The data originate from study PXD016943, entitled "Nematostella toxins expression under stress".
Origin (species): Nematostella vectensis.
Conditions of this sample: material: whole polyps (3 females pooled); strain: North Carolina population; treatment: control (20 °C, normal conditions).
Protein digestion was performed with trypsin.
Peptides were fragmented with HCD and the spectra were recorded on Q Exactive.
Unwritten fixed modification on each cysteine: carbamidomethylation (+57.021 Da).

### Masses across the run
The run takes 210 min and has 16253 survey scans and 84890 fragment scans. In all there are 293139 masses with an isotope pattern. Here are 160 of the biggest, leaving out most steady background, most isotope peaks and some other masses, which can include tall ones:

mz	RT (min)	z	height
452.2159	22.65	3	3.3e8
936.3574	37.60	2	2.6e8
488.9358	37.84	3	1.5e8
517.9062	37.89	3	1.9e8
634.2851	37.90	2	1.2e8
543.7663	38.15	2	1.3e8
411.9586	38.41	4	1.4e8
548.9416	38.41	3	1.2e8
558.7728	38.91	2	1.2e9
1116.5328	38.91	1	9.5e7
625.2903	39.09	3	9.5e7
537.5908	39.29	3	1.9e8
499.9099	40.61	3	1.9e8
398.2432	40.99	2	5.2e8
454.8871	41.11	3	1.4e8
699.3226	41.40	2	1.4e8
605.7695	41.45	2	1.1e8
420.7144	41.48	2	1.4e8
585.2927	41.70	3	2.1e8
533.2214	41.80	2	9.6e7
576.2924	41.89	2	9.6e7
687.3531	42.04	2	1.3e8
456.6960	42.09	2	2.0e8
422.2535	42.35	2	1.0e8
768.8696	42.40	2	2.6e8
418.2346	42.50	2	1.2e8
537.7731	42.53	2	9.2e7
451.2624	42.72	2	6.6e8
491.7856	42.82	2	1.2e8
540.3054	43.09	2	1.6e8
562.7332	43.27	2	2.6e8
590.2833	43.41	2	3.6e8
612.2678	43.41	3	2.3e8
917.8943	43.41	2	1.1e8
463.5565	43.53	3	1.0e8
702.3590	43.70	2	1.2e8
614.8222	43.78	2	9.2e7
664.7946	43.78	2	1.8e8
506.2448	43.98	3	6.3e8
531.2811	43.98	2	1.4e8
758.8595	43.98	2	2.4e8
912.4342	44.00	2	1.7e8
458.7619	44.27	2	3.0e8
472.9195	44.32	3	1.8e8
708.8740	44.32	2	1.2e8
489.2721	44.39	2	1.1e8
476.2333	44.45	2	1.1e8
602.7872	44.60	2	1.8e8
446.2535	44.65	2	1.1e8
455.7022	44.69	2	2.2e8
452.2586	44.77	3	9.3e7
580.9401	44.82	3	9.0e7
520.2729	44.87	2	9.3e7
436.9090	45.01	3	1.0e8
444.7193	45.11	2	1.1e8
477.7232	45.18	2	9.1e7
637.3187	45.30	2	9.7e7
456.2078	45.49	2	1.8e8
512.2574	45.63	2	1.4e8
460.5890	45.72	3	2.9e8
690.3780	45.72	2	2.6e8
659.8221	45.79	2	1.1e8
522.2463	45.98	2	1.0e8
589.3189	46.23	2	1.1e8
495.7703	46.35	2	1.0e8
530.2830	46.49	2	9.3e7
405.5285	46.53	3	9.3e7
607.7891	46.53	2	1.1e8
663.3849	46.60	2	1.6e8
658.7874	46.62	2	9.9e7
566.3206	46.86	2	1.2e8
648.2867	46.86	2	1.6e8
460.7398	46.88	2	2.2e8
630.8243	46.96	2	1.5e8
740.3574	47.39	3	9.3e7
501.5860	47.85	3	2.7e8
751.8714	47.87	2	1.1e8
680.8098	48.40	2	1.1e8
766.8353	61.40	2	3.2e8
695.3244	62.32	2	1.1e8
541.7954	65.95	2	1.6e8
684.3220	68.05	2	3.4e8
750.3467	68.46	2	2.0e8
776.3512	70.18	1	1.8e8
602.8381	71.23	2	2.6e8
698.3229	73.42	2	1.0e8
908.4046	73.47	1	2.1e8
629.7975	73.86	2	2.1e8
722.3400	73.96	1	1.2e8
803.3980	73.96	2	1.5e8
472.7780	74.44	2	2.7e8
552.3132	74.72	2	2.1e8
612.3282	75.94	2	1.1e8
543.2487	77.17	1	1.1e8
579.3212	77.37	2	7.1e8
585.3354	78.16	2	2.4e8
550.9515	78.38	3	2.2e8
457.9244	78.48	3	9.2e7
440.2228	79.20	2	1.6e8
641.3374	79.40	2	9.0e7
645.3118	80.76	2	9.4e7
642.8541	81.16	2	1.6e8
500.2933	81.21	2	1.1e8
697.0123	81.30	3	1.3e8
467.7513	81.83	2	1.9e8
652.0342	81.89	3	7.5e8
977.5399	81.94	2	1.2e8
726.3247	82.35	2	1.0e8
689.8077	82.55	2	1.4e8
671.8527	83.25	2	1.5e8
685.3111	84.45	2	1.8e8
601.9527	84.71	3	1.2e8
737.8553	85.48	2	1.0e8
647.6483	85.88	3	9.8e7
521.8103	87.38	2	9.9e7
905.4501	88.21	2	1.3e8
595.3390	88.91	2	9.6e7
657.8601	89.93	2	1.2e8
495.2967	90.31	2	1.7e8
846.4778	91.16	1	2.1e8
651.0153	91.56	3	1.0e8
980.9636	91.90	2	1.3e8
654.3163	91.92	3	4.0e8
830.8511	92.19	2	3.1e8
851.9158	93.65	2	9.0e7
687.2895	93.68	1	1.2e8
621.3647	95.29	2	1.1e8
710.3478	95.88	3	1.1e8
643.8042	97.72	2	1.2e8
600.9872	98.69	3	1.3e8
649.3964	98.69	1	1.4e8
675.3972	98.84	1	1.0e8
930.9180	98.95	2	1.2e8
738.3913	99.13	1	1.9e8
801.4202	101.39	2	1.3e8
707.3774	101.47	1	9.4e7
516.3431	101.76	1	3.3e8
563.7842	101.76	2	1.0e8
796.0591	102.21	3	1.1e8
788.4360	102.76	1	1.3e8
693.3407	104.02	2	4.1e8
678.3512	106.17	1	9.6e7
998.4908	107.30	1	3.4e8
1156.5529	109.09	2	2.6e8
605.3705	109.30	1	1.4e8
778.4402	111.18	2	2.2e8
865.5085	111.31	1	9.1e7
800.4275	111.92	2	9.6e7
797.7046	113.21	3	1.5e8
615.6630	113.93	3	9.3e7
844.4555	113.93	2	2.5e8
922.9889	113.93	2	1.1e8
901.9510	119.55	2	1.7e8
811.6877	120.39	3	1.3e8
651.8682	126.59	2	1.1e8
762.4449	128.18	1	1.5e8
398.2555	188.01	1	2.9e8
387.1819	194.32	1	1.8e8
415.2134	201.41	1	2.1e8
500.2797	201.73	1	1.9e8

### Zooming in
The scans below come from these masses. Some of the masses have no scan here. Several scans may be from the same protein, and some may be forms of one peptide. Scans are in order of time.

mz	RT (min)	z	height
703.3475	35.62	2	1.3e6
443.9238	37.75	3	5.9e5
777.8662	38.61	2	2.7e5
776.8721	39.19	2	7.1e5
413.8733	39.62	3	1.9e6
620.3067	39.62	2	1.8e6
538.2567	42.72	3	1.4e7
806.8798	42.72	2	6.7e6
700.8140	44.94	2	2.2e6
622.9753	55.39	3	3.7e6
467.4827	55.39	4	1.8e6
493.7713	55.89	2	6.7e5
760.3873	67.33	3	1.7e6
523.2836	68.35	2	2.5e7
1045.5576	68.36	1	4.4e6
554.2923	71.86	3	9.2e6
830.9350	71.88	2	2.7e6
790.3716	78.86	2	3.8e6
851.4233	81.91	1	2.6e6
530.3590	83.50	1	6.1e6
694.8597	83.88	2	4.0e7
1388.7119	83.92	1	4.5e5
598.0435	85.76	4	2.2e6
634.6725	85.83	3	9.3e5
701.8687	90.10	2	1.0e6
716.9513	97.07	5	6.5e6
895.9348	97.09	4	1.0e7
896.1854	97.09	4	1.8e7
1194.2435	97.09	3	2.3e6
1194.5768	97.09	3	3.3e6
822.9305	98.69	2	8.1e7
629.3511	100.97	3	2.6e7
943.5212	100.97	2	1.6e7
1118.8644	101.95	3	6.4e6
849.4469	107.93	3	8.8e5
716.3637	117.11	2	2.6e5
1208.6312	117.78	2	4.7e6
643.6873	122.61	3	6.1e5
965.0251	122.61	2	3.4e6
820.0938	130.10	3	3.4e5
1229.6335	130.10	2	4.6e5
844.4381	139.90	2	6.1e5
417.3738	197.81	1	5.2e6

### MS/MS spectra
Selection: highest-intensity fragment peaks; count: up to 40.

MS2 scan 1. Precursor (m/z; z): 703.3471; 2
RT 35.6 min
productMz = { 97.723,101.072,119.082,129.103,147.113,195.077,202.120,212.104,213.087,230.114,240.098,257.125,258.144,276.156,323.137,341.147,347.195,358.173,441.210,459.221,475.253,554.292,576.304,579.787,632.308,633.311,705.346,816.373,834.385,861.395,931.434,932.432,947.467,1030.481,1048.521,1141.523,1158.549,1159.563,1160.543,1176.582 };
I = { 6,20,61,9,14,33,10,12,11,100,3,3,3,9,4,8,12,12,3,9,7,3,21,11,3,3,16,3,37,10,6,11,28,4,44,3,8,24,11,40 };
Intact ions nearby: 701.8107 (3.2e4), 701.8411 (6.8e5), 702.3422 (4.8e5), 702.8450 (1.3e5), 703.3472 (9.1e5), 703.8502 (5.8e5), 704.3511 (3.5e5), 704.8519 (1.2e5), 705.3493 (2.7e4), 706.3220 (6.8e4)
Peak identities:
101.072  immonium Q
129.103  y1-H2O+
147.113  y1+
202.120  a2+
212.104  b2-H2O+
213.087  b2-NH3+
230.114  b2+
257.125  int(QQ)
258.144  y2-H2O+
276.156  y2+
341.147  b3-NH3+
347.195  y3+
358.173  b3+
441.210  b4-H2O+
459.221  b4+
475.253  y4+
554.292  b5-H2O+
576.304  y5+
579.787  y10-H2O++
705.346  y6+
816.373  y7-H2O+
834.385  y7+
931.434  b8+
947.467  y8+
1048.521  y9+
1159.563  y10-NH3+
1176.582  y10+
Candidate sequences:
1. TQQTLEETQAEK (confidence 0.99)

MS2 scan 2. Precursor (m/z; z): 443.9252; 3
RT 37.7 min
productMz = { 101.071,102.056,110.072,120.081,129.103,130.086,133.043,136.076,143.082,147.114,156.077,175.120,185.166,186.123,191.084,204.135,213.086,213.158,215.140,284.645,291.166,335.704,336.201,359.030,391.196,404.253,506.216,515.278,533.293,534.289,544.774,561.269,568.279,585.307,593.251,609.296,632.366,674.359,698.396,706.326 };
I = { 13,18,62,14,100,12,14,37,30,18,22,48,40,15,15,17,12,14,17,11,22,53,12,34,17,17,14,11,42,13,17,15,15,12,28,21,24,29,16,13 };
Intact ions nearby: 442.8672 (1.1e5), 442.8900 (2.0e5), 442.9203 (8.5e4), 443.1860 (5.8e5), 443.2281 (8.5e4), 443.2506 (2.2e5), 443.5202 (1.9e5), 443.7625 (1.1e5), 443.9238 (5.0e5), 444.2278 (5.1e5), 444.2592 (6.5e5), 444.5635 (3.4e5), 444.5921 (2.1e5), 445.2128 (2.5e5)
Peak identities:
102.056  immonium E
129.103  y1-H2O+
130.086  y1-NH3+
147.114  y1+
186.123  y2-H2O+
204.135  y2+
284.645  b5-NH3++
291.166  y3+
404.253  y4+
515.278  y5-H2O+
533.293  y5+
568.279  b5-NH3+
585.307  b5+
632.366  y6+
698.396  b6+
Candidate sequences:
1. KRDANIVELSGK (confidence 0.99)

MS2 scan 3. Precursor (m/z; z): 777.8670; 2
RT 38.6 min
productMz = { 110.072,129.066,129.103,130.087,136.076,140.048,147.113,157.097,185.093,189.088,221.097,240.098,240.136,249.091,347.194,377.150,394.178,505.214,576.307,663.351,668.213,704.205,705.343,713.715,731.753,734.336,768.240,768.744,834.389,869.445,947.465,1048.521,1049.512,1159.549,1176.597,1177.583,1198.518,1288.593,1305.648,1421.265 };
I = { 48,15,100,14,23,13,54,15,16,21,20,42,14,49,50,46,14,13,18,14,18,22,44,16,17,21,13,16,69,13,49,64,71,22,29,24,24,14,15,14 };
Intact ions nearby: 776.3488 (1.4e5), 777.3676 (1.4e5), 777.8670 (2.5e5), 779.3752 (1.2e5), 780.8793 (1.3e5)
Peak identities:
129.103  y1-H2O+
130.087  y1-NH3+
147.113  y1+
185.093  b2-CH4SO+
221.097  a2+
249.091  b2+
347.194  y3+
377.150  b3+
505.214  b4+
576.307  y5+
705.343  y6+
834.389  y7+
947.465  y8+
1048.521  y9+
1159.549  y10-NH3+
Candidate sequences:
1. M[+15.9949]TQQTLEETQAEK picked at isotope +2 (confidence 0.95)

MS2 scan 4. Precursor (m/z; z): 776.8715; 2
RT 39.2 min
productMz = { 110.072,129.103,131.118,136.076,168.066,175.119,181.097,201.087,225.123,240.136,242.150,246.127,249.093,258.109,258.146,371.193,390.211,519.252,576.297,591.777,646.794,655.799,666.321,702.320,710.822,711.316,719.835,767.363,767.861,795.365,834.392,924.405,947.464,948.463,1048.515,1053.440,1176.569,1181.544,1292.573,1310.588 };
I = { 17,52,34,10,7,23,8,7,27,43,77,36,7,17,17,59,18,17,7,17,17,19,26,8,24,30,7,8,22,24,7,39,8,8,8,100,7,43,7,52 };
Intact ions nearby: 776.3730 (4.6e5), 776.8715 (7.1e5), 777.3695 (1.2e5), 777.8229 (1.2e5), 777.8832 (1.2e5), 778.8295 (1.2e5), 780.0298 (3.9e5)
Compared with scan 1, this peptide measures about 147.05 Da heavier. Shared peaks include that scan's y5+, y7+, y8+, y9+ and y10+.
Peak identities:
129.103  y1-H2O+
249.093  b2+
258.146  y2-H2O+
576.297  y5+
702.320  b6-NH3+
767.861  p-H2O++
834.392  y7+
947.464  y8+
948.463  y8+ isotope
1048.515  y9+
1176.569  y10+
Candidate sequences:
1. M[+15.9949]TQQTLEETQAEK (confidence 0.90)

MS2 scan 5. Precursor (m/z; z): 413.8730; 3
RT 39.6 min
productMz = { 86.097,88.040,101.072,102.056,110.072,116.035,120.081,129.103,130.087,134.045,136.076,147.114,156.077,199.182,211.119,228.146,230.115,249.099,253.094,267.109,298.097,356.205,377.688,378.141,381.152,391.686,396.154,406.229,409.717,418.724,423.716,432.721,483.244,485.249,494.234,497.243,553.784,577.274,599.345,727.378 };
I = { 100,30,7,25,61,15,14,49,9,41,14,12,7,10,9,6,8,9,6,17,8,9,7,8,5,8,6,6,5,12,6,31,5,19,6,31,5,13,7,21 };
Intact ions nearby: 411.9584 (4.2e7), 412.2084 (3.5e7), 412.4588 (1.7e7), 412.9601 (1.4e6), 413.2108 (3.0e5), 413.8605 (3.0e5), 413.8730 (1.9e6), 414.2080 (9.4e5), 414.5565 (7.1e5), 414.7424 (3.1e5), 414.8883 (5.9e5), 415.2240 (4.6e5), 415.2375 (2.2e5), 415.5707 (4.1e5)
Peak identities:
86.097  immonium L/I
88.040  immonium D
101.072  immonium Q
102.056  immonium E
110.072  immonium H
116.035  y1-H2O+
134.045  y1+
211.119  b2-NH3+
228.146  b2+
249.099  int(EH-H2O)
267.109  int(EH)
356.205  b3+
378.141  int(EHE-H2O)
396.154  int(EHE)
423.716  b7-H2O++
432.721  b7++
485.249  b4+
497.243  b8++
553.784  b9++
727.378  b6+
Candidate sequences:
1. ARQELEHELD (confidence 0.99)

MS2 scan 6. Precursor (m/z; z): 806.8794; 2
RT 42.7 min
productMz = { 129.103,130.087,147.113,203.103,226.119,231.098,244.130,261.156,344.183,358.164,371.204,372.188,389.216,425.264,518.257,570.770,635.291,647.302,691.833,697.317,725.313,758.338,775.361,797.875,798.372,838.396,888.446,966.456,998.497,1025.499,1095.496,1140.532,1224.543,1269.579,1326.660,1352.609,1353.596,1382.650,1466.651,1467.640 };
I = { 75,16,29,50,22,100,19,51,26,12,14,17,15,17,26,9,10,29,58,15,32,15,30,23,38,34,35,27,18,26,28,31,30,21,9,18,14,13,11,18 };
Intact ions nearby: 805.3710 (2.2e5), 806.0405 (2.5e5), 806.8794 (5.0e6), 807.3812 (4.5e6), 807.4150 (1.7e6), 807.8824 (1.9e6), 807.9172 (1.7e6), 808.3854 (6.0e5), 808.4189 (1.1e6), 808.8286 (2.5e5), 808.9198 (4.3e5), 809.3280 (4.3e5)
Peak identities:
129.103  y1-H2O+
130.087  y1-NH3+
147.113  y1+
203.103  a2+
231.098  b2+
244.130  y2-NH3+
261.156  y2+
344.183  b3+
358.164  int(LED)
371.204  y3-H2O+
372.188  y3-NH3+
389.216  y3+
518.257  y4+
570.770  y9++
635.291  y10++
647.302  y5+
691.833  y11++
697.317  a6+
725.313  b6+
758.338  y6-NH3+
775.361  y6+
797.875  p-H2O++
798.372  p-NH3++
838.396  b7+
888.446  y7+
966.456  b8+
1025.499  y8+
1095.496  b9+
1140.532  y9+
1224.543  b10+
1269.579  y10+
1352.609  b11+
1382.650  y11+
1466.651  b12+
Candidate sequences:
1. TELEDHLQEEQNK (confidence 0.99)

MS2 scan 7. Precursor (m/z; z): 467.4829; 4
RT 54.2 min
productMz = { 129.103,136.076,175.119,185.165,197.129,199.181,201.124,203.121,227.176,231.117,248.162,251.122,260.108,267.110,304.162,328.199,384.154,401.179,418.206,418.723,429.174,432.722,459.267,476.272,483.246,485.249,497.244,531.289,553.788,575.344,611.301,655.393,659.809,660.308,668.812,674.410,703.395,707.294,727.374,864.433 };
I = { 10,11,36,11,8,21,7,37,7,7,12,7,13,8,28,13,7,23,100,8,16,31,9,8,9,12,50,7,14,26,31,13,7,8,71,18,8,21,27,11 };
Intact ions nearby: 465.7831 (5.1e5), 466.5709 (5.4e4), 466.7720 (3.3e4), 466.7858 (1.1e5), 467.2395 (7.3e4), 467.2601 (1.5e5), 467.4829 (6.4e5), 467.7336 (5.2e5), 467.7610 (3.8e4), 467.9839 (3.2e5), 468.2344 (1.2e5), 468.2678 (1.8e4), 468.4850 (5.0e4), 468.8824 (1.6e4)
Relative to scan 5, the neutral mass is about 627.31 Da heavier. The peaks in common include that scan's b4+, b6+, b7++, b8++ and b9++.
Peak identities:
175.119  y1+
267.110  int(EH)
304.162  y2+
401.179  y3-NH3+
418.206  y3+
432.722  b7++
485.249  b4+
497.244  b8++
531.289  y4+
553.788  b9++
611.301  b10++
659.809  b11-H2O++
660.308  b11-H2O++ isotope
668.812  b11++
727.374  b6+
864.433  b7+
Candidate sequences:
1. ARQELEHELDDLNER (confidence 0.99)

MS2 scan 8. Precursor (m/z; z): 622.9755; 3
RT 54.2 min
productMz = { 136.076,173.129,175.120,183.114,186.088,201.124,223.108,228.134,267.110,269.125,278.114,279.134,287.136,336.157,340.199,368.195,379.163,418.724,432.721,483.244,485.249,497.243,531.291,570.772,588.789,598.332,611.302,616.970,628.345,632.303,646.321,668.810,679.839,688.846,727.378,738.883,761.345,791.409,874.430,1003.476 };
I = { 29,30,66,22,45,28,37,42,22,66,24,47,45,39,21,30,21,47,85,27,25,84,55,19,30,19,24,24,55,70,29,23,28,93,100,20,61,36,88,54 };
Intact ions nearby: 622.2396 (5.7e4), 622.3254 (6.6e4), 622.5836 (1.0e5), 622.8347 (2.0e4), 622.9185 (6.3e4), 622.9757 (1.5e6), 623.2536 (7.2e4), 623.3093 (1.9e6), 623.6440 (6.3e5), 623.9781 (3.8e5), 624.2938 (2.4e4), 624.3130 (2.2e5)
Same neutral mass as scan 7, at another charge and at about the same time. Shared peaks include that scan's b4+, b6+, b7++, b8++, b10++, b11++, y1+ and y4+.
Peak identities:
175.120  y1+
228.134  int(LN)
267.110  int(EH)
287.136  y2-NH3+
432.721  b7++
485.249  b4+
497.243  b8++
531.291  y4+
570.772  y9++
598.332  b5+
611.302  b10++
616.970  p-H2O+++
646.321  y5+
668.810  b11++
727.378  b6+
761.345  y6+
874.430  y7+
1003.476  y8+
Candidate sequences:
1. ARQELEHELDDLNER (confidence 0.99)

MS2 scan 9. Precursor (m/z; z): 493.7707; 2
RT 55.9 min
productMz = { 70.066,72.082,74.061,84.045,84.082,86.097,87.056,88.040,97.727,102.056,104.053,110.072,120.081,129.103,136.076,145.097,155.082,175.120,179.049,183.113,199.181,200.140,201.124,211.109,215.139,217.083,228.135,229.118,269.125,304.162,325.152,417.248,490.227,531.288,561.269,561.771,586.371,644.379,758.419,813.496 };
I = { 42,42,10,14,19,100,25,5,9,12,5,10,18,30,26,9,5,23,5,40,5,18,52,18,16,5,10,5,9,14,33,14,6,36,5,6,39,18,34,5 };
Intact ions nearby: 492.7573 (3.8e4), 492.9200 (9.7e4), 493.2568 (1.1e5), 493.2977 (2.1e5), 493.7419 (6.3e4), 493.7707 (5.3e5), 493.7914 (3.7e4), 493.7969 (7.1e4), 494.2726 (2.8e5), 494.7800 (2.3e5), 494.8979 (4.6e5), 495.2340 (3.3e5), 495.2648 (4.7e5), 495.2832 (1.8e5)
Peak identities:
72.082  immonium V
84.045  immonium E-H2O
86.097  immonium L/I
87.056  immonium N
102.056  a1+
175.120  y1+
200.140  int(NL-CO)
201.124  a2+
211.109  b2-H2O+
228.135  int(NL)
229.118  b2+
304.162  y2+
325.152  b3-H2O+
417.248  y3+
531.288  y4+
644.379  y5+
758.419  y6+
Candidate sequences:
1. EVNLNLER (confidence 0.99)

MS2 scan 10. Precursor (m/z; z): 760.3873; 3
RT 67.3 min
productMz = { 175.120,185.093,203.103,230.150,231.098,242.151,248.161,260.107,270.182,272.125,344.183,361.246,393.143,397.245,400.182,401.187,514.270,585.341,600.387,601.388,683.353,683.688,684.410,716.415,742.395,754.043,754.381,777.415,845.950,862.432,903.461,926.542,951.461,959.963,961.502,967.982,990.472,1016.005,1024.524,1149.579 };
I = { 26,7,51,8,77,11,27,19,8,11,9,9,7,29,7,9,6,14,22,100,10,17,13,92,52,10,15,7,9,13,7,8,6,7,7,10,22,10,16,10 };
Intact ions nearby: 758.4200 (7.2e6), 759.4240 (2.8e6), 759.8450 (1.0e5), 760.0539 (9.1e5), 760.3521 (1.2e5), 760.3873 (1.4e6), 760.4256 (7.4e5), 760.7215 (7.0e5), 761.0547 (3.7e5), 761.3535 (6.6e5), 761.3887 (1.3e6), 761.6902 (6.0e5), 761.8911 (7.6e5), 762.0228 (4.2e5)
Peak identities:
203.103  a2+
230.150  y2-H2O+
231.098  b2+
248.161  y2+
344.183  b3+
361.246  y3+
585.341  y5+
683.353  y17+++
683.688  y17+++ isotope
684.410  y6+
754.043  p-H2O+++
754.381  p-NH3+++
777.415  y13++
845.950  y14++
903.461  y15++
926.542  y8+
967.982  y16++
1016.005  b17++
1024.524  y17++
Candidate sequences:
1. TELEDHLQEEQNKVSHLTK picked at isotope +1 (confidence 0.99)

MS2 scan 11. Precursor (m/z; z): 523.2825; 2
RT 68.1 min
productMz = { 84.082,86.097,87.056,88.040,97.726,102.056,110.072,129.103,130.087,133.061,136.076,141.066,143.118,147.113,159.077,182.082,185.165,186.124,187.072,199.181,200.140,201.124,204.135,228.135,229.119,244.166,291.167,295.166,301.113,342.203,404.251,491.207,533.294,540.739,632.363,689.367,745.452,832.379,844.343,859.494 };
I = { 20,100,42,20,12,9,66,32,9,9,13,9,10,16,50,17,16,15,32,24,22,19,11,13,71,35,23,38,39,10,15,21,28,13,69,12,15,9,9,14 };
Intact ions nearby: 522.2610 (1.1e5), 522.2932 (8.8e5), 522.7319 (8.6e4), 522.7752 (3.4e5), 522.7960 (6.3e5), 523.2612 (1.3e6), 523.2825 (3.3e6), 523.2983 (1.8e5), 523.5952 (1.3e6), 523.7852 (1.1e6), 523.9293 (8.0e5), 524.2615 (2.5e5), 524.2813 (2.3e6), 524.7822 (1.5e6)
Against scan 2, this peptide measures about 284.20 Da lighter. Shared peaks include scan 2's y1+, y2+, y3+, y4+, y5+ and y6+.
Peak identities:
84.082  immonium K-NH3
86.097  immonium L/I
87.056  immonium N
88.040  a1+
102.056  immonium E
129.103  y1-H2O+
130.087  y1-NH3+
147.113  y1+
159.077  a2+
186.124  y2-H2O+
187.072  b2+
200.140  int(NI-CO)
201.124  int(LS)
204.135  y2+
228.135  int(NI)
229.119  int(VE)
291.167  y3+
301.113  b3+
342.203  int(IVE)
404.251  y4+
533.294  y5+
632.363  y6+
745.452  y7+
859.494  y8+
Candidate sequences:
1. DANIVELSGK (confidence 0.99)

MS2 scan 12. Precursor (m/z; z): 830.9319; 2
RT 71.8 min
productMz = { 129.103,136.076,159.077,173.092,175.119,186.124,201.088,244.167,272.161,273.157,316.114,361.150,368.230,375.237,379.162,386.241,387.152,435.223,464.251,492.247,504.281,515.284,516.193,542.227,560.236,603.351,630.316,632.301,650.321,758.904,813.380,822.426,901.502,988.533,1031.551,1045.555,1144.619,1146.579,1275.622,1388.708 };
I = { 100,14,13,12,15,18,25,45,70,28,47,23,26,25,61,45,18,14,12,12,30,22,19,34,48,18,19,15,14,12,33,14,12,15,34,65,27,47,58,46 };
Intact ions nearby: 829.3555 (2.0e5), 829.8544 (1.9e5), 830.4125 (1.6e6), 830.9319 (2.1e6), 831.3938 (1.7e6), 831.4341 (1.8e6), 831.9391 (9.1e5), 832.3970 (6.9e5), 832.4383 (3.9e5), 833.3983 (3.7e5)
Peak identities:
175.119  y1+
186.124  int(GK)
273.157  b3+
368.230  b4-H2O+
375.237  y3+
386.241  b4+
464.251  y8-NH3++
504.281  y4+
515.284  b5+
603.351  y5+
630.316  b6+
758.904  y13++
813.380  b8-H2O+
822.426  p-NH3++
1031.551  y9+
1146.579  y10+
1275.622  y11+
1388.708  y12+
Candidate sequences:
1. SGKLEDSNNLVESLR (confidence 0.99)

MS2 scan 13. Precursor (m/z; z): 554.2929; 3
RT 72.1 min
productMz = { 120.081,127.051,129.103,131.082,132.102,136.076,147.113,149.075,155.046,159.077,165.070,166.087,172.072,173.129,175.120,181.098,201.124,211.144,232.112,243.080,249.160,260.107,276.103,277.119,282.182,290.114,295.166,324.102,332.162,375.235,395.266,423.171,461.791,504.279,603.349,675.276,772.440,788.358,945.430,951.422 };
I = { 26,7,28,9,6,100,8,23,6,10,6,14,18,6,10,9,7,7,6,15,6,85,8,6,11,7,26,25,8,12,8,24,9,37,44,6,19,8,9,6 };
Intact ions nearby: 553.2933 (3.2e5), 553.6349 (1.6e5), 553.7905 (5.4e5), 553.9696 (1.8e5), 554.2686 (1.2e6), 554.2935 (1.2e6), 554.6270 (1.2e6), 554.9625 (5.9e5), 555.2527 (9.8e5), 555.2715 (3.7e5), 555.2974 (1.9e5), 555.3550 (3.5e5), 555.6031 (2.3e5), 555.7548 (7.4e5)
The same neutral mass as scan 12, in a different charge state and at about the same time. Recurring here: that scan's y1+, y3+, y4+ and y5+.
Peak identities:
127.051  b2-H2O+
175.120  y1+
375.235  y3+
504.279  y4+
603.349  y5+
945.430  b9+
Candidate sequences:
1. SGKLEDSNNLVESLR (confidence 0.90)

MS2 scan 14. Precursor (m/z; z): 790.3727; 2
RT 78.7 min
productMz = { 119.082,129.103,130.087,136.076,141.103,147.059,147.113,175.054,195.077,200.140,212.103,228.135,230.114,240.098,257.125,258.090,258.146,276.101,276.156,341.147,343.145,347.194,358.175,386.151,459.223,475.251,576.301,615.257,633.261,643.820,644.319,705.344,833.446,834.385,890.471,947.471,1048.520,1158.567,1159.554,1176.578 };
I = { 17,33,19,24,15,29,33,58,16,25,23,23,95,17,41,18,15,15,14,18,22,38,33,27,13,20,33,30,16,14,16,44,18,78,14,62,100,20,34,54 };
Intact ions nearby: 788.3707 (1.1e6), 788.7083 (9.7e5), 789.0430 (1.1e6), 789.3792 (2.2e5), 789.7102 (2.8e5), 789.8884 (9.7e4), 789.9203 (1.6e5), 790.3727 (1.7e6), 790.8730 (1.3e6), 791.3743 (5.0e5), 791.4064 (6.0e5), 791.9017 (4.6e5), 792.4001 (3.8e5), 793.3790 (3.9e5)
Against scan 4, this peptide measures about 27.00 Da heavier. Shared peaks include scan 4's y5+, y7+, y8+, y9+ and y10+. Moved by the same mass: scan 4's b2+ to 276.101.
Peak identities:
129.103  y1-H2O+
130.087  y1-NH3+
147.059  a1+
147.113  y1+
175.054  b1+
212.103  int(TQ-H2O)
230.114  int(TQ)
257.125  int(QQ)
258.090  b2-H2O+
258.146  y2-H2O+
276.101  b2+
276.156  y2+
347.194  y3+
358.175  int(TQQ)
386.151  b3-H2O+
459.223  int(TQQT)
475.251  y4+
576.301  y5+
615.257  b5-H2O+
643.820  y11-H2O++
644.319  y11-H2O++ isotope
705.344  y6+
834.385  y7+
947.471  y8+
1048.520  y9+
1158.567  y10-H2O+
1159.554  y10-NH3+
1176.578  y10+
Candidate sequences:
1. [+43.0058]-MTQQTLEETQAEK (confidence 0.85)
2. something unlisted (confidence 0.15)

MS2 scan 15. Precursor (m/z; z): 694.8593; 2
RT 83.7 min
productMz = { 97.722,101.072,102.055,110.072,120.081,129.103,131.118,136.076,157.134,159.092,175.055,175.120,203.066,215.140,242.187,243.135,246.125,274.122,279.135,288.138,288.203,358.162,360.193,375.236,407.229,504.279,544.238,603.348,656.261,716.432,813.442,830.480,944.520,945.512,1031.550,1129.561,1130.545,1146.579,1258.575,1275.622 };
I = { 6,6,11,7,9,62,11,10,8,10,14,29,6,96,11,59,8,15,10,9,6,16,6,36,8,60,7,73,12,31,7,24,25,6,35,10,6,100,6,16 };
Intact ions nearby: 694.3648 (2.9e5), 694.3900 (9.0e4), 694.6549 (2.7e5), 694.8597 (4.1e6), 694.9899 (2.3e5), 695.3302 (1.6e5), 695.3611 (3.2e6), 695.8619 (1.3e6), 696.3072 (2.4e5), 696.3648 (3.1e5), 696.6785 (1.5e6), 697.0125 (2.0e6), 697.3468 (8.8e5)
Against scan 12, the neutral mass is about 272.15 Da lighter. Shared peaks include scan 12's y1+, y3+, y4+, y5+, y9+, y10+ and y11+. Shifted by that mass: scan 12's b5+ to 243.135 (b2+ here), b6+ to 358.162 (b3+ here).
Peak identities:
102.055  immonium E
175.120  y1+
203.066  int(DS)
215.140  a2+
243.135  b2+
288.203  y2+
358.162  b3+
375.236  y3+
407.229  y7-NH3++
504.279  y4+
603.348  y5+
716.432  y6+
813.442  y7-NH3+
830.480  y7+
944.520  y8+
1031.550  y9+
1129.561  y10-NH3+
1146.579  y10+
1275.622  y11+
Candidate sequences:
1. LEDSNNLVESLR (confidence 0.99)

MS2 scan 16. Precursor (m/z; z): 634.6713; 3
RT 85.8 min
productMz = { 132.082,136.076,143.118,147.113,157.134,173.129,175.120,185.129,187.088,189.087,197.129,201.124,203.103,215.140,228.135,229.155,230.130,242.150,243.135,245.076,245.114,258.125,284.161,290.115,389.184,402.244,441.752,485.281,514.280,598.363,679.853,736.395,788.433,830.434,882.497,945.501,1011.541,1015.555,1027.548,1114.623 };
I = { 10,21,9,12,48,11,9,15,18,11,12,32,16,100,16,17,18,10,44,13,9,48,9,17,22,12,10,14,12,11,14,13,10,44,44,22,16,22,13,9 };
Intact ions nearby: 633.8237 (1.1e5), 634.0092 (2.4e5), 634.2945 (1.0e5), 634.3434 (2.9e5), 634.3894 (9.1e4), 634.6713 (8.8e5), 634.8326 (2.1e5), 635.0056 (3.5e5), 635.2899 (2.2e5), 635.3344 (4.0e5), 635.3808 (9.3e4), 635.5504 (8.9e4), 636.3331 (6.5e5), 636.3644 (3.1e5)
Peak identities:
147.113  y1+
215.140  a2+
243.135  b2+
679.853  y11++
736.395  y12++
788.433  y6+
830.434  y14++
1015.555  y8+
1114.623  y9+
Candidate sequences:
1. LESTLDEVNLNLEREK (confidence 0.90)

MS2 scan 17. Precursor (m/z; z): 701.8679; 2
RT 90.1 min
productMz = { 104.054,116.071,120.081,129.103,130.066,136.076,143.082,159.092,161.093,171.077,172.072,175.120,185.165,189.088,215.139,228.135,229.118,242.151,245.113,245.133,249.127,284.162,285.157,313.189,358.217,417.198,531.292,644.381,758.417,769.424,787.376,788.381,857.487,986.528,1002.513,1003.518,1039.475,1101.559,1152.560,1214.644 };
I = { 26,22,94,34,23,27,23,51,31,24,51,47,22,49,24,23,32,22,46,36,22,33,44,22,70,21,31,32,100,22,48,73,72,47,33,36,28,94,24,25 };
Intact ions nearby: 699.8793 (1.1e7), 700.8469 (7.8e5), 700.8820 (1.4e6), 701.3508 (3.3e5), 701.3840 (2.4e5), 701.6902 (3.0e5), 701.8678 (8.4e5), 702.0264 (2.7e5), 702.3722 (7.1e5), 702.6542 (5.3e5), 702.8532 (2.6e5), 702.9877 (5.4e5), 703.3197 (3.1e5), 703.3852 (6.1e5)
Relative to scan 9, the neutral mass is about 416.19 Da heavier. Shared peaks include scan 9's y1+, y4+, y5+ and y6+.
Peak identities:
161.093  a2+
171.077  b2-H2O+
175.120  y1+
189.088  b2+
284.162  b3-H2O+
417.198  b4+
531.292  y4+
644.381  y5+
758.417  y6+
857.487  y7+
986.528  y8+
1101.559  y9+
1214.644  y10+
Candidate sequences:
1. STLDEVNLNLER (confidence 0.99)

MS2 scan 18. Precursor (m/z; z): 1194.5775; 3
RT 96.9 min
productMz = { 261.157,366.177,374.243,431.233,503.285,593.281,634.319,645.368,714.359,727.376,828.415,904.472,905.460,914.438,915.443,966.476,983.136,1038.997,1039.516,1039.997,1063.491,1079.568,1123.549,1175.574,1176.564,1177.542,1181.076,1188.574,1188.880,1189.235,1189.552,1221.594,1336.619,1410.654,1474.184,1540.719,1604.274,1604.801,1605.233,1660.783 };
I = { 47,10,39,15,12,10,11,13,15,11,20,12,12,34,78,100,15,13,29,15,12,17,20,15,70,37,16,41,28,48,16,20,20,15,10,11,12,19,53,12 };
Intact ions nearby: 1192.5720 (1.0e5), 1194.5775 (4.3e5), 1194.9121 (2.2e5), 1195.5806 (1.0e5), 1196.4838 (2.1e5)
Peak identities:
261.157  y2+
374.243  y3+
503.285  y4+
634.319  y5+
727.376  b6+
1038.997  b17++
1188.574  p-NH3+++
1221.594  b10+
1336.619  b11+
1474.184  b26++
1660.783  b29++
Candidate sequences:
1. ARQELEHELDDLNERLDEQGGATQAQMELNK picked at isotope +1 (confidence 0.40)
2. ARQELEHELDDLNERLDEQ[+0.9840]GGATQAQMELNK (confidence 0.20)
3. ARQELEHELDDLNERLDEQGGATQ[+0.9840]AQMELNK (confidence 0.15)
4. ARQELEHELDDLNERLDEQGGATQAQ[+0.9840]MELNK (confidence 0.05)
5. something unlisted (confidence 0.20)

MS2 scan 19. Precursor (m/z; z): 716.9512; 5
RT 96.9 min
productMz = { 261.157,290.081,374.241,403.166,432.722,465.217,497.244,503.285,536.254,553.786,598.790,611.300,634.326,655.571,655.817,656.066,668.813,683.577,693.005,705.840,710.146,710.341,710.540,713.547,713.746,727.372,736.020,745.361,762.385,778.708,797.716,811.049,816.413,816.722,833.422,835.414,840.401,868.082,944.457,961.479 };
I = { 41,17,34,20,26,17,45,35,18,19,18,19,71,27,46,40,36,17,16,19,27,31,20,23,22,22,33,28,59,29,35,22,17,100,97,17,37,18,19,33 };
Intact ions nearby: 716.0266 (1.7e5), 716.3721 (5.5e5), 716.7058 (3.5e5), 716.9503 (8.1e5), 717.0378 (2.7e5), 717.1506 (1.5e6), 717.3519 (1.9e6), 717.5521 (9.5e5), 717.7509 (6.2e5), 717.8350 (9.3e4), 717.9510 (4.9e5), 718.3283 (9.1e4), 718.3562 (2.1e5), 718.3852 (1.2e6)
Relative to scan 8, this peptide measures about 1713.81 Da heavier. Shared peaks include scan 8's b6+, b7++, b8++, b10++ and b11++.
Peak identities:
261.157  y2+
374.241  y3+
432.722  b7++
497.244  b8++
503.285  y4+
553.786  b9++
611.300  b10++
634.326  y5+
668.813  b11++
693.005  b17+++
713.547  p-NH3^5
713.746  p-NH3^5 isotope
727.372  b6+
736.020  b18+++
745.361  y6-NH3+
762.385  y6+
778.708  b19+++
797.716  b20+++
816.722  b21+++
833.422  y7+
840.401  b22+++
944.457  y8-NH3+
961.479  y8+
Candidate sequences:
1. ARQELEHELDDLNERLDEQGGATQAQMELNK (confidence 0.99)

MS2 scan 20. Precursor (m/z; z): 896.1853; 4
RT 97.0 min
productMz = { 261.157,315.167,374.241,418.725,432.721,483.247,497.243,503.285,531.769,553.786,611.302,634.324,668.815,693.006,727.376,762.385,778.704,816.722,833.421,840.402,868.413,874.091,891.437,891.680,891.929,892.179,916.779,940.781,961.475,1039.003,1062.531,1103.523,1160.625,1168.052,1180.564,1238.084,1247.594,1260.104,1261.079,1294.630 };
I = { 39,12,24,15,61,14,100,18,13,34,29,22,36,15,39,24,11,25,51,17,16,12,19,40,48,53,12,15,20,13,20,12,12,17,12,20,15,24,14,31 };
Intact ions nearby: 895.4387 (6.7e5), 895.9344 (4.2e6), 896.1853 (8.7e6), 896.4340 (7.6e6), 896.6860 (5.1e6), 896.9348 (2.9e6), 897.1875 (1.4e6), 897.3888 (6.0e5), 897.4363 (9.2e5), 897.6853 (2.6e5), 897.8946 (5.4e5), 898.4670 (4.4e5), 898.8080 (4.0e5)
Peak identities:
261.157  y2+
374.241  y3+
432.721  b7++
497.243  b8++
503.285  y4+
531.769  y9++
553.786  b9++
611.302  b10++
634.324  y5+
668.815  b11++
693.006  b17+++
727.376  b6+
762.385  y6+
778.704  b19+++
816.722  b21+++
833.421  y7+
840.402  b22+++
874.091  b23+++
891.437  p-H2O++++
891.680  p-NH3++++
891.929  p-NH3++++ isotope
892.179  p-NH3++++ 2nd isotope
916.779  b24+++
961.475  y8+
1039.003  b17++
1062.531  y9+
1103.523  b18++
1180.564  y21++
1238.084  y22++
1247.594  y12+
1260.104  b22++
1294.630  y23++
Candidate sequences:
1. ARQELEHELDDLNERLDEQGGATQAQMELNK picked at isotope +1 (confidence 0.99)

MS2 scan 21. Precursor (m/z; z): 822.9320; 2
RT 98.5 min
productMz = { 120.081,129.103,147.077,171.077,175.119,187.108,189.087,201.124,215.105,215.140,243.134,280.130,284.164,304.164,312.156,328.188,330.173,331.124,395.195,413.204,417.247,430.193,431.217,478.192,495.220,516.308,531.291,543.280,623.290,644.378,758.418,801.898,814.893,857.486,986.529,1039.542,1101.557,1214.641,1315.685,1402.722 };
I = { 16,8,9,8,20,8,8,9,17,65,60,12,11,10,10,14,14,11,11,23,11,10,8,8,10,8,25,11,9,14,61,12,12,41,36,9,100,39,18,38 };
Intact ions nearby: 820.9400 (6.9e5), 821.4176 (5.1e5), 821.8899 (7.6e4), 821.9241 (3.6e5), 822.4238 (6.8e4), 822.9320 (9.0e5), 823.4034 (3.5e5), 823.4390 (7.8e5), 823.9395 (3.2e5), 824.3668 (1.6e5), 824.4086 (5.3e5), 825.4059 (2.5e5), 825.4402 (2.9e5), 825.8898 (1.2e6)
Compared with scan 17, the neutral mass is about 242.13 Da heavier. Shared peaks include that scan's y1+, y4+, y5+, y6+, y7+, y8+, y9+ and y10+. Moved by the same mass: that scan's b2+ to 431.217 (b4+ here).
Peak identities:
171.077  int(ST-H2O)
175.119  y1+
189.087  int(ST)
215.140  a2+
243.134  b2+
304.164  y2+
312.156  b3-H2O+
413.204  b4-H2O+
417.247  y3+
431.217  b4+
531.291  y4+
644.378  y5+
758.418  y6+
857.486  y7+
986.529  y8+
1101.557  y9+
1214.641  y10+
1315.685  y11+
1402.722  y12+
Candidate sequences:
1. LESTLDEVNLNLER (confidence 0.99)

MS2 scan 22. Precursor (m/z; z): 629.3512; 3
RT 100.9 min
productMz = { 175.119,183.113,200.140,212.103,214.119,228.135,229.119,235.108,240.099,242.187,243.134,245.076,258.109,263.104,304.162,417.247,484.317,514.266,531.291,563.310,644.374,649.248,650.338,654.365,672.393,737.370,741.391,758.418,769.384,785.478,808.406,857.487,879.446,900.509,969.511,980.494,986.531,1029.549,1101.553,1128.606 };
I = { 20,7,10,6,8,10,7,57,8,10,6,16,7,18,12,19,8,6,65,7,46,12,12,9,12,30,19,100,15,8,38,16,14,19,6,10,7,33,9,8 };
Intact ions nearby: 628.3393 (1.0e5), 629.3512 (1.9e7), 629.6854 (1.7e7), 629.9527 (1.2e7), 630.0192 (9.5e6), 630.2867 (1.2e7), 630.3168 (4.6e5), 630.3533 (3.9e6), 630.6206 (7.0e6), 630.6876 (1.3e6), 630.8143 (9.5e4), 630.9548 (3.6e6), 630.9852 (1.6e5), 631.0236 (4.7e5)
Relative to scan 21, the neutral mass is about 241.18 Da heavier. Recurring here: scan 21's y2+, y3+, y4+, y5+, y6+, y7+, y8+ and y9+. Shifted by that mass: scan 21's b2+ to 484.317 (b4+ here), b4+ to 672.393 (b6+ here).
Peak identities:
175.119  y1+
200.140  int(NL-CO)
214.119  int(VN)
228.135  int(NL)
229.119  int(LD)
242.187  b2+
243.134  int(LE)
245.076  int(DE)
304.162  y2+
417.247  y3+
484.317  b4+
514.266  y4-NH3+
531.291  y4+
644.374  y5+
672.393  b6+
741.391  y6-NH3+
758.418  y6+
785.478  b7+
857.487  y7+
900.509  b8+
969.511  y8-NH3+
986.531  y8+
1029.549  b9+
1101.553  y9+
Candidate sequences:
1. LKLESTLDEVNLNLER (confidence 0.99)

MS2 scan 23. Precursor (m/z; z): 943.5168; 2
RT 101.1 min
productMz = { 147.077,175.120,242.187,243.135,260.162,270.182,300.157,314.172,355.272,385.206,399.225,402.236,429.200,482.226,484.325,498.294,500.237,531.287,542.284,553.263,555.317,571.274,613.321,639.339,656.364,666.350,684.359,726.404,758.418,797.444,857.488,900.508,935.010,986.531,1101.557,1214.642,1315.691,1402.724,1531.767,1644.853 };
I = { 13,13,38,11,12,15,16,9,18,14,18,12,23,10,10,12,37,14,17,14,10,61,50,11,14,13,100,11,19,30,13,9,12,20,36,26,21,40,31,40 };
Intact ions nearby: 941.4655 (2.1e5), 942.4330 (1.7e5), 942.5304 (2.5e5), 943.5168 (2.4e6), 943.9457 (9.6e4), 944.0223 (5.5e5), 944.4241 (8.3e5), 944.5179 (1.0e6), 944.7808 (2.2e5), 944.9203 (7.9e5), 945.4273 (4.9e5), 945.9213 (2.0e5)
Same neutral mass as scan 22, in a different charge state and at about the same time. Shared peaks include that scan's b2+, b8+, y1+, y4+, y6+, y7+, y8+ and y9+.
Peak identities:
175.120  y1+
242.187  b2+
243.135  int(LE)
355.272  b3+
531.287  y4+
613.321  b11-NH3++
758.418  y6+
857.488  y7+
900.508  b8+
935.010  p-NH3++
986.531  y8+
1101.557  y9+
1214.642  y10+
1315.691  y11+
1402.724  y12+
1531.767  y13+
1644.853  y14+
Candidate sequences:
1. LKLESTLDEVNLNLER (confidence 0.90)

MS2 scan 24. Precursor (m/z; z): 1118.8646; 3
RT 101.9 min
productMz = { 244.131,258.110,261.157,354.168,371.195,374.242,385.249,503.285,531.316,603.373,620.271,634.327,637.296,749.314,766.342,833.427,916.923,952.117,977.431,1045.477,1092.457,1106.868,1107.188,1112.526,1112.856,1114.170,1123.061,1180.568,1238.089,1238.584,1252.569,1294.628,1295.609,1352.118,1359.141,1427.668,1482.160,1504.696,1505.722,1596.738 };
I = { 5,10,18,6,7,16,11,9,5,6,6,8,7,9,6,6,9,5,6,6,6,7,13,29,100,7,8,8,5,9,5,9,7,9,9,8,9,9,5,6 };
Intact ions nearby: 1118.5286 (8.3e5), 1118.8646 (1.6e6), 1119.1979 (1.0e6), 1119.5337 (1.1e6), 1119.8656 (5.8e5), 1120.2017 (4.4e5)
Peak identities:
244.131  y2-NH3+
258.110  b2+
261.157  y2+
354.168  b3-NH3+
371.195  b3+
374.242  y3+
503.285  y4+
620.271  b5-NH3+
634.327  y5+
637.296  b5+
749.314  b6-NH3+
766.342  b6+
833.427  y7+
916.923  b15-NH3++
977.431  b8-NH3+
1045.477  b17-NH3++
1092.457  b9-NH3+
1112.526  p-H2O+++
1112.856  p-NH3+++
1123.061  y20++
1180.568  y21++
1238.089  y22++
1238.584  y22++ isotope
1252.569  b22-NH3++
1294.628  y23++
1352.118  b24-NH3++
1359.141  y24++
1427.668  y25++
1482.160  b26-NH3++
1504.696  y14+
Candidate sequences:
1. QELEHELDDLNERLDEQGGATQAQMELNK picked at isotope +1 (confidence 0.99)

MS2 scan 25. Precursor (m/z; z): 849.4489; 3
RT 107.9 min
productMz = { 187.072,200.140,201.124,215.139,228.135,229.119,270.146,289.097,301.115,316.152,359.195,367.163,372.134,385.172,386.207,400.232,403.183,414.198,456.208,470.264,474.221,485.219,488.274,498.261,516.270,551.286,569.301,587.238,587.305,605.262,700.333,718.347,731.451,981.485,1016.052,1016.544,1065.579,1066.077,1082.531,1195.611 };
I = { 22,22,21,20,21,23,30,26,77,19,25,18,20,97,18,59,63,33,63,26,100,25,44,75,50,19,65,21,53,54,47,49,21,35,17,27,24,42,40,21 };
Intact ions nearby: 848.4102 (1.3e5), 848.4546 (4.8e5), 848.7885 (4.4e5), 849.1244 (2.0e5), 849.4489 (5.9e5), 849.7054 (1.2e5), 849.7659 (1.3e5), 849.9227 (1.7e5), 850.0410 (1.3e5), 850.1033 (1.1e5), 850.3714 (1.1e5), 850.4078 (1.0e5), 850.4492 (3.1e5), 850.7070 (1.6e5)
Peak identities:
187.072  b2+
200.140  y3-NH3++
301.115  b3+
386.207  a4+
414.198  b4+
731.451  y6+
1016.544  y18++
1066.077  y19++
Candidate sequences:
1. DANIVELSGKLEDSN[+0.9840]NLVESLRK picked at isotope +2 (confidence 0.30)
2. DANIVELSGKLEDSNN[+0.9840]LVESLRK picked at isotope +2 (confidence 0.30)
3. something unlisted (confidence 0.40)

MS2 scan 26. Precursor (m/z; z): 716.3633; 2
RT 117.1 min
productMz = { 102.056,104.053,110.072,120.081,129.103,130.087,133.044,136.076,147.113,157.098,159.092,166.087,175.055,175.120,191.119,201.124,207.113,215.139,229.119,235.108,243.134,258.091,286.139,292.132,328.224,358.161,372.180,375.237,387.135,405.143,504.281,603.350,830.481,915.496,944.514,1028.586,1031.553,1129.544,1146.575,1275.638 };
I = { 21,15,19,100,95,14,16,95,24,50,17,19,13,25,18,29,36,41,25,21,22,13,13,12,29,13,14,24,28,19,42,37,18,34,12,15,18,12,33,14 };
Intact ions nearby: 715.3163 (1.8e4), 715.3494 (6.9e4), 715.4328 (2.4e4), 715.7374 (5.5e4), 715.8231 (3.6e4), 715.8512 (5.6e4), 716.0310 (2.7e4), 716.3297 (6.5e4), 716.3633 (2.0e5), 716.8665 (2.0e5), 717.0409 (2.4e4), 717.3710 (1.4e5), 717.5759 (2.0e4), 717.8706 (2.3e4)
Relative to scan 15, the neutral mass is about 43.01 Da heavier. The peaks in common include scan 15's y3+, y4+, y5+, y7+, y8+, y9+, y10+ and y11+. Shifted by that mass: scan 15's b2+ to 286.139.
Peak identities:
102.056  immonium E
129.103  a1+
157.098  b1+
175.120  y1+
286.139  b2+
375.237  y3+
504.281  y4+
603.350  y5+
830.481  y7+
944.514  y8+
1031.553  y9+
1129.544  y10-NH3+
1146.575  y10+
1275.638  y11+
Candidate sequences:
1. [+43.0058]-LEDSNNLVESLR (confidence 0.85)
2. something unlisted (confidence 0.15)

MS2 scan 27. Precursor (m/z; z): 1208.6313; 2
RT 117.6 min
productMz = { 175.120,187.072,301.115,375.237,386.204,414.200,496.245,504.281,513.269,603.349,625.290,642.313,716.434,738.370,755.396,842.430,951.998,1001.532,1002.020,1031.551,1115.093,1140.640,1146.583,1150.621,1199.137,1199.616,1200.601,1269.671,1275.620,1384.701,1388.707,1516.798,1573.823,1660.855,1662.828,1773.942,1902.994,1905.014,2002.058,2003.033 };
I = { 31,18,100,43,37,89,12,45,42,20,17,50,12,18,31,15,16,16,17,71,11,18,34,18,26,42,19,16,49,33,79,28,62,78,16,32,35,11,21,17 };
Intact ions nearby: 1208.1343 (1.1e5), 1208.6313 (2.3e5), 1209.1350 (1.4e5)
Peak identities:
175.120  y1+
187.072  b2+
301.115  b3+
375.237  y3+
386.204  a4+
414.200  b4+
496.245  b5-NH3+
504.281  y4+
513.269  b5+
603.349  y5+
625.290  b6-NH3+
642.313  b6+
716.434  y6+
738.370  b7-NH3+
755.396  b7+
842.430  b8+
951.998  y17++
1001.532  y18++
1031.551  y9+
1115.093  y20++
1140.640  b11+
1146.583  y10+
1150.621  y21++
1199.616  p-NH3++
1269.671  b12+
1275.620  y11+
1384.701  b13+
1388.707  y12+
1516.798  y13+
1573.823  y14+
1660.855  y15+
1773.942  y16+
1902.994  y17+
2002.058  y18+
Candidate sequences:
1. DANIVELSGKLEDSNNLVESLR picked at isotope +1 (confidence 0.99)

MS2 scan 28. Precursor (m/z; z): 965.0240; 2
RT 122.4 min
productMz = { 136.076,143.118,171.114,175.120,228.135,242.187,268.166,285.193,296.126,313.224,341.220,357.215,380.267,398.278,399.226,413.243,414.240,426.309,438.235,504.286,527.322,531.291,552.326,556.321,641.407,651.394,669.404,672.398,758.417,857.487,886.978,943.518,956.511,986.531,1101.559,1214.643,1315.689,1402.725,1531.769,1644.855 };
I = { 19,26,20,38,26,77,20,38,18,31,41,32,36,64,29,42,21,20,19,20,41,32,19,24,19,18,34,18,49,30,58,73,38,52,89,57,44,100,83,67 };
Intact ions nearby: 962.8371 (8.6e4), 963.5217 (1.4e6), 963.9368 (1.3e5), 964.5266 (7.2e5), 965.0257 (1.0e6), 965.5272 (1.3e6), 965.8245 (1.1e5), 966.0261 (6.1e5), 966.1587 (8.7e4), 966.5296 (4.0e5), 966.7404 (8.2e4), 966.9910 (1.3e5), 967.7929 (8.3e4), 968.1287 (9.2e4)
Compared with scan 22, this peptide measures about 43.00 Da heavier. Recurring here: scan 22's y1+, y4+, y6+, y7+, y8+ and y9+. Shifted by that mass: that scan's b2+ to 285.193, b4+ to 527.322, b8+ to 943.518.
Peak identities:
175.120  y1+
228.135  int(NL)
242.187  int(KL)
268.166  b2-NH3+
285.193  b2+
341.220  int(LNL)
380.267  b3-H2O+
398.278  b3+
527.322  b4+
531.291  y4+
758.417  y6+
857.487  y7+
886.978  y15++
943.518  b8+
956.511  p-NH3++
986.531  y8+
1101.559  y9+
1214.643  y10+
1315.689  y11+
1402.725  y12+
1531.769  y13+
1644.855  y14+
Candidate sequences:
1. [+43.0058]-LKLESTLDEVNLNLER (confidence 0.85)
2. something unlisted (confidence 0.15)

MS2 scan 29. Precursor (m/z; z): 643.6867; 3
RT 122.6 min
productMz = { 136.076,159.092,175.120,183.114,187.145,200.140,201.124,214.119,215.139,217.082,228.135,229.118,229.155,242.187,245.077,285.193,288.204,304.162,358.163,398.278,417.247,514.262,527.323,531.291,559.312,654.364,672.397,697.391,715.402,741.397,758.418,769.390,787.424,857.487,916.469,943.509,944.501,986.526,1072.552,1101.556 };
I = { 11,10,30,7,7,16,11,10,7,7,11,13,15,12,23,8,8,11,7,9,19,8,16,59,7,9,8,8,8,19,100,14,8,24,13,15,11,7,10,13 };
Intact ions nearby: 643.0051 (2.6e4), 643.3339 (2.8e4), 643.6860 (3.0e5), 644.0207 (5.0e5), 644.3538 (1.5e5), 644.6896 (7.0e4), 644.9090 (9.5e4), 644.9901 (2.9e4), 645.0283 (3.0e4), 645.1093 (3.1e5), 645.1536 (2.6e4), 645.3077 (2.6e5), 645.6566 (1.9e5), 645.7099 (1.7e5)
The same neutral mass as scan 28, in a different charge state and at about the same time. Recurring here: that scan's b4+, b8+, y1+, y4+, y6+, y7+, y8+ and y9+.
Peak identities:
175.120  y1+
187.145  int(TL-CO)
200.140  int(NL-CO)
201.124  int(LD-CO)
214.119  int(VN)
215.139  int(TL)
217.082  int(ES)
228.135  int(NL)
229.118  int(LD)
242.187  int(KL)
245.077  int(DE)
285.193  b2+
304.162  y2+
358.163  int(LDE)
398.278  b3+
417.247  y3+
514.262  y4-NH3+
527.323  b4+
531.291  y4+
697.391  b6-H2O+
715.402  b6+
741.397  y6-NH3+
758.418  y6+
857.487  y7+
943.509  b8+
986.526  y8+
1072.552  b9+
1101.556  y9+
Candidate sequences:
1. [+43.0058]-LKLESTLDEVNLNLER (confidence 0.85)
2. something unlisted (confidence 0.15)

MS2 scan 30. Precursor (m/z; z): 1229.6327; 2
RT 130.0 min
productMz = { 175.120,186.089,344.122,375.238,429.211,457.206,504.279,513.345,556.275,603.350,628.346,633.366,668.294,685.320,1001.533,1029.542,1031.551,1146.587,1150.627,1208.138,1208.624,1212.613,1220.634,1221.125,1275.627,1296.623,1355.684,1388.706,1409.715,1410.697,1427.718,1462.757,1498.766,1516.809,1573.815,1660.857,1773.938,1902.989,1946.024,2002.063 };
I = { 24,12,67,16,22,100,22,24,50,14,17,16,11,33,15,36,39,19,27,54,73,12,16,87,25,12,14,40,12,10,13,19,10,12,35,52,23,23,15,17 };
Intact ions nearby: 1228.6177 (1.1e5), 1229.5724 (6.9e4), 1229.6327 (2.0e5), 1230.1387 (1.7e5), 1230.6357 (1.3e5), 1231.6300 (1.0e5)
Compared with scan 26, this peptide measures about 1026.54 Da heavier. Recurring here: that scan's y1+, y3+, y4+, y5+, y9+, y10+ and y11+.
Peak identities:
175.120  y1+
186.089  int(AN)
344.122  b3+
375.238  y3+
429.211  a4+
457.206  b4+
504.279  y4+
556.275  b5+
603.350  y5+
668.294  b6-NH3+
685.320  b6+
1001.533  y18++
1031.551  y9+
1146.587  y10+
1150.627  y21++
1220.634  p-H2O++
1221.125  p-NH3++
1275.627  y11+
1388.706  y12+
1409.715  b13-H2O+
1410.697  b13-NH3+
1427.718  b13+
1516.809  y13+
1573.815  y14+
1660.857  y15+
1773.938  y16+
1902.989  y17+
2002.063  y18+
Candidate sequences:
1. [+43.0058]-DANIVELSGKLEDSNNLVESLR (confidence 0.80)
2. something unlisted (confidence 0.20)

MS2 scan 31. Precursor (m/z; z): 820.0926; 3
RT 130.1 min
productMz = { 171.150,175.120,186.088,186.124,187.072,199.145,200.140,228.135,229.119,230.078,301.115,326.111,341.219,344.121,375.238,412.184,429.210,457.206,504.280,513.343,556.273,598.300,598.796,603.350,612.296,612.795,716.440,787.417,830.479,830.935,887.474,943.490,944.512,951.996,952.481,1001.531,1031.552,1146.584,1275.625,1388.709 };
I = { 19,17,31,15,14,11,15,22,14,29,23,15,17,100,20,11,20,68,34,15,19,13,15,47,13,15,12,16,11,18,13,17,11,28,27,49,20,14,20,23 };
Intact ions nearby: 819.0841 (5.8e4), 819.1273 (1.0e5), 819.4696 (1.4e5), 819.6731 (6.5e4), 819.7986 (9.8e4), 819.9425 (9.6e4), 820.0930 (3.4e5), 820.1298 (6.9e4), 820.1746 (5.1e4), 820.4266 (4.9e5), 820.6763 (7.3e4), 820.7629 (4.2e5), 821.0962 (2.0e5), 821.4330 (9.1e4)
Relative to scan 26, the neutral mass is about 1026.54 Da heavier. The peaks in common include that scan's y3+, y4+, y5+, y7+, y8+, y9+, y10+ and y11+.
Peak identities:
175.120  y1+
186.088  int(AN)
186.124  int(GK)
200.140  int(NI-CO)
228.135  int(NI)
229.119  int(VE)
230.078  b2+
326.111  b3-H2O+
344.121  b3+
375.238  y3+
429.210  a4+
457.206  b4+
504.280  y4+
556.273  b5+
603.350  y5+
716.440  y6+
787.417  y14++
830.479  y7+
830.935  y15++
887.474  y16++
943.490  y17-NH3++
944.512  y8+
951.996  y17++
1001.531  y18++
1031.552  y9+
1146.584  y10+
1275.625  y11+
1388.709  y12+
Candidate sequences:
1. [+43.0058]-DANIVELSGKLEDSNNLVESLR (confidence 0.90)

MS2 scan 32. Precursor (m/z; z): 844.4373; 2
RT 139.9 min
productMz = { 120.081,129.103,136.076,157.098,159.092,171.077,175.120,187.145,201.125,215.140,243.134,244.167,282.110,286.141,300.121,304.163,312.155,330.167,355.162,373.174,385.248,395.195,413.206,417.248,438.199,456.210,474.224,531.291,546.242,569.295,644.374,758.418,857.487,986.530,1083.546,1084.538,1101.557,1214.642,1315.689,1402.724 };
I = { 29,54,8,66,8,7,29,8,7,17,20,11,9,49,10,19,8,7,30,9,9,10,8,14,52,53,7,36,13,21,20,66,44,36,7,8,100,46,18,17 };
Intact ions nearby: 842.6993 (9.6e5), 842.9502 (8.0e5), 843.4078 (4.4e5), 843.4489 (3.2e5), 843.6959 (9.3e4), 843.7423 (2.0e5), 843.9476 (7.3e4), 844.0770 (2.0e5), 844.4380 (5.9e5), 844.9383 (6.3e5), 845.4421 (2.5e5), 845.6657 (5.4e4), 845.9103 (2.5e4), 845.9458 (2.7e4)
Compared with scan 21, this peptide measures about 43.01 Da heavier. Recurring here: scan 21's y5+, y6+, y7+, y8+, y9+, y10+, y11+ and y12+. Shifted by that mass: that scan's b2+ to 286.141, b4+ to 474.224.
Peak identities:
129.103  a1+
157.098  b1+
175.120  y1+
187.145  int(TL-CO)
215.140  int(TL)
243.134  int(LE)
286.141  b2+
304.163  y2+
312.155  int(TLD-H2O)
330.167  int(TLD)
355.162  b3-H2O+
373.174  b3+
417.248  y3+
456.210  b4-H2O+
474.224  b4+
531.291  y4+
569.295  b5-H2O+
644.374  y5+
758.418  y6+
857.487  y7+
986.530  y8+
1083.546  y9-H2O+
1084.538  y9-NH3+
1101.557  y9+
1214.642  y10+
1315.689  y11+
1402.724  y12+
Candidate sequences:
1. [+43.0058]-LESTLDEVNLNLER (confidence 0.90)

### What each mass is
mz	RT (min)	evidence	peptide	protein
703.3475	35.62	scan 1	TQQTLEETQAEK	Myosin motor domain-containing protein (A7RUF8)
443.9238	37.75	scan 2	KRDANIVELSGK	Myosin motor domain-containing protein (A7RUF8)
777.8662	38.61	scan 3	M[+15.9949]TQQTLEETQAEK picked at isotope +2	Myosin motor domain-containing protein (A7RUF8)
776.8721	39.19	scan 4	M[+15.9949]TQQTLEETQAEK	Myosin motor domain-containing protein (A7RUF8)
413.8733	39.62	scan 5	ARQELEHELD	Myosin motor domain-containing protein (A7RUF8)
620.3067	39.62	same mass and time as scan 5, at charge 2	ARQELEHELD	Myosin motor domain-containing protein (A7RUF8)
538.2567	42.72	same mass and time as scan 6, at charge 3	TELEDHLQEEQNK	Myosin motor domain-containing protein (A7RUF8)
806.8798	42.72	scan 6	TELEDHLQEEQNK	Myosin motor domain-containing protein (A7RUF8)
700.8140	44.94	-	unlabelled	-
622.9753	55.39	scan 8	ARQELEHELDDLNER	Myosin motor domain-containing protein (A7RUF8)
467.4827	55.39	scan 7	ARQELEHELDDLNER	Myosin motor domain-containing protein (A7RUF8)
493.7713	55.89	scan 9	EVNLNLER	Myosin motor domain-containing protein (A7RUF8)
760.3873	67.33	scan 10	TELEDHLQEEQNKVSHLTK picked at isotope +1	Myosin motor domain-containing protein (A7RUF8)
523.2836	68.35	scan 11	DANIVELSGK	Myosin motor domain-containing protein (A7RUF8)
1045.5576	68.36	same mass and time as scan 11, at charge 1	DANIVELSGK	Myosin motor domain-containing protein (A7RUF8)
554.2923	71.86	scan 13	SGKLEDSNNLVESLR	Myosin motor domain-containing protein (A7RUF8)
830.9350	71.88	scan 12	SGKLEDSNNLVESLR	Myosin motor domain-containing protein (A7RUF8)
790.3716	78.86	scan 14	[+43.0058]-MTQQTLEETQAEK	Myosin motor domain-containing protein (A7RUF8)
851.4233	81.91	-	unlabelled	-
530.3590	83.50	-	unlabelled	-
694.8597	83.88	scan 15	LEDSNNLVESLR	Myosin motor domain-containing protein (A7RUF8)
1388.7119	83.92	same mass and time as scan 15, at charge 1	LEDSNNLVESLR	Myosin motor domain-containing protein (A7RUF8)
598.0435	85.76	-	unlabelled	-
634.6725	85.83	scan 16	LESTLDEVNLNLEREK	Myosin motor domain-containing protein (A7RUF8)
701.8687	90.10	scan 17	STLDEVNLNLER	Myosin motor domain-containing protein (A7RUF8)
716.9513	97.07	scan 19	ARQELEHELDDLNERLDEQGGATQAQMELNK	Myosin motor domain-containing protein (A7RUF8)
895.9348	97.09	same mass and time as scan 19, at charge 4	ARQELEHELDDLNERLDEQGGATQAQMELNK	Myosin motor domain-containing protein (A7RUF8)
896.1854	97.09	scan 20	ARQELEHELDDLNERLDEQGGATQAQMELNK picked at isotope +1	Myosin motor domain-containing protein (A7RUF8)
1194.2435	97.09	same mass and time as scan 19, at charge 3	ARQELEHELDDLNERLDEQGGATQAQMELNK	Myosin motor domain-containing protein (A7RUF8)
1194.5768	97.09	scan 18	ARQELEHELDDLNERLDEQGGATQAQMELNK picked at isotope +1 (modification uncertain)	Myosin motor domain-containing protein (A7RUF8)
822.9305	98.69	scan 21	LESTLDEVNLNLER	Myosin motor domain-containing protein (A7RUF8)
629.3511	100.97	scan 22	LKLESTLDEVNLNLER	Myosin motor domain-containing protein (A7RUF8)
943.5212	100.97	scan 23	LKLESTLDEVNLNLER	Myosin motor domain-containing protein (A7RUF8)
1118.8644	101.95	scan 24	QELEHELDDLNERLDEQGGATQAQMELNK picked at isotope +1	Myosin motor domain-containing protein (A7RUF8)
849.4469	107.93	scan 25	DANIVELSGKLEDSN[+0.9840]NLVESLRK picked at isotope +2 (only a guess)	Myosin motor domain-containing protein (A7RUF8), if the peptide is right
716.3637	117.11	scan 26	[+43.0058]-LEDSNNLVESLR	Myosin motor domain-containing protein (A7RUF8)
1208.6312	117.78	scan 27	DANIVELSGKLEDSNNLVESLR picked at isotope +1	Myosin motor domain-containing protein (A7RUF8)
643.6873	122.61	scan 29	[+43.0058]-LKLESTLDEVNLNLER	Myosin motor domain-containing protein (A7RUF8)
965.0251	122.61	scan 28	[+43.0058]-LKLESTLDEVNLNLER	Myosin motor domain-containing protein (A7RUF8)
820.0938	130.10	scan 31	[+43.0058]-DANIVELSGKLEDSNNLVESLR	Myosin motor domain-containing protein (A7RUF8)
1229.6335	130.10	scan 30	[+43.0058]-DANIVELSGKLEDSNNLVESLR (uncertain)	Myosin motor domain-containing protein (A7RUF8), if the peptide is right
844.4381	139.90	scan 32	[+43.0058]-LESTLDEVNLNLER	Myosin motor domain-containing protein (A7RUF8)
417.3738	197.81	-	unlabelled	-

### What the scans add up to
- Scans 1, 2, 3, 4, 5, 6, 7, 8, 9, 10, 11, 12, 13, 14, 15, 16, 17, 18, 19, 20, 21, 22, 23, 24, 26, 27, 28, 29, 31 and 32: 18 peptides of Myosin motor domain-containing protein (NEMVEDRAFT_v1g60683, A7RUF8). These scans cover residues 286-304, 307-324, 343-355, 364-387 and 417-447 of its 513 residues. Scans 25 and 30 may belong here too.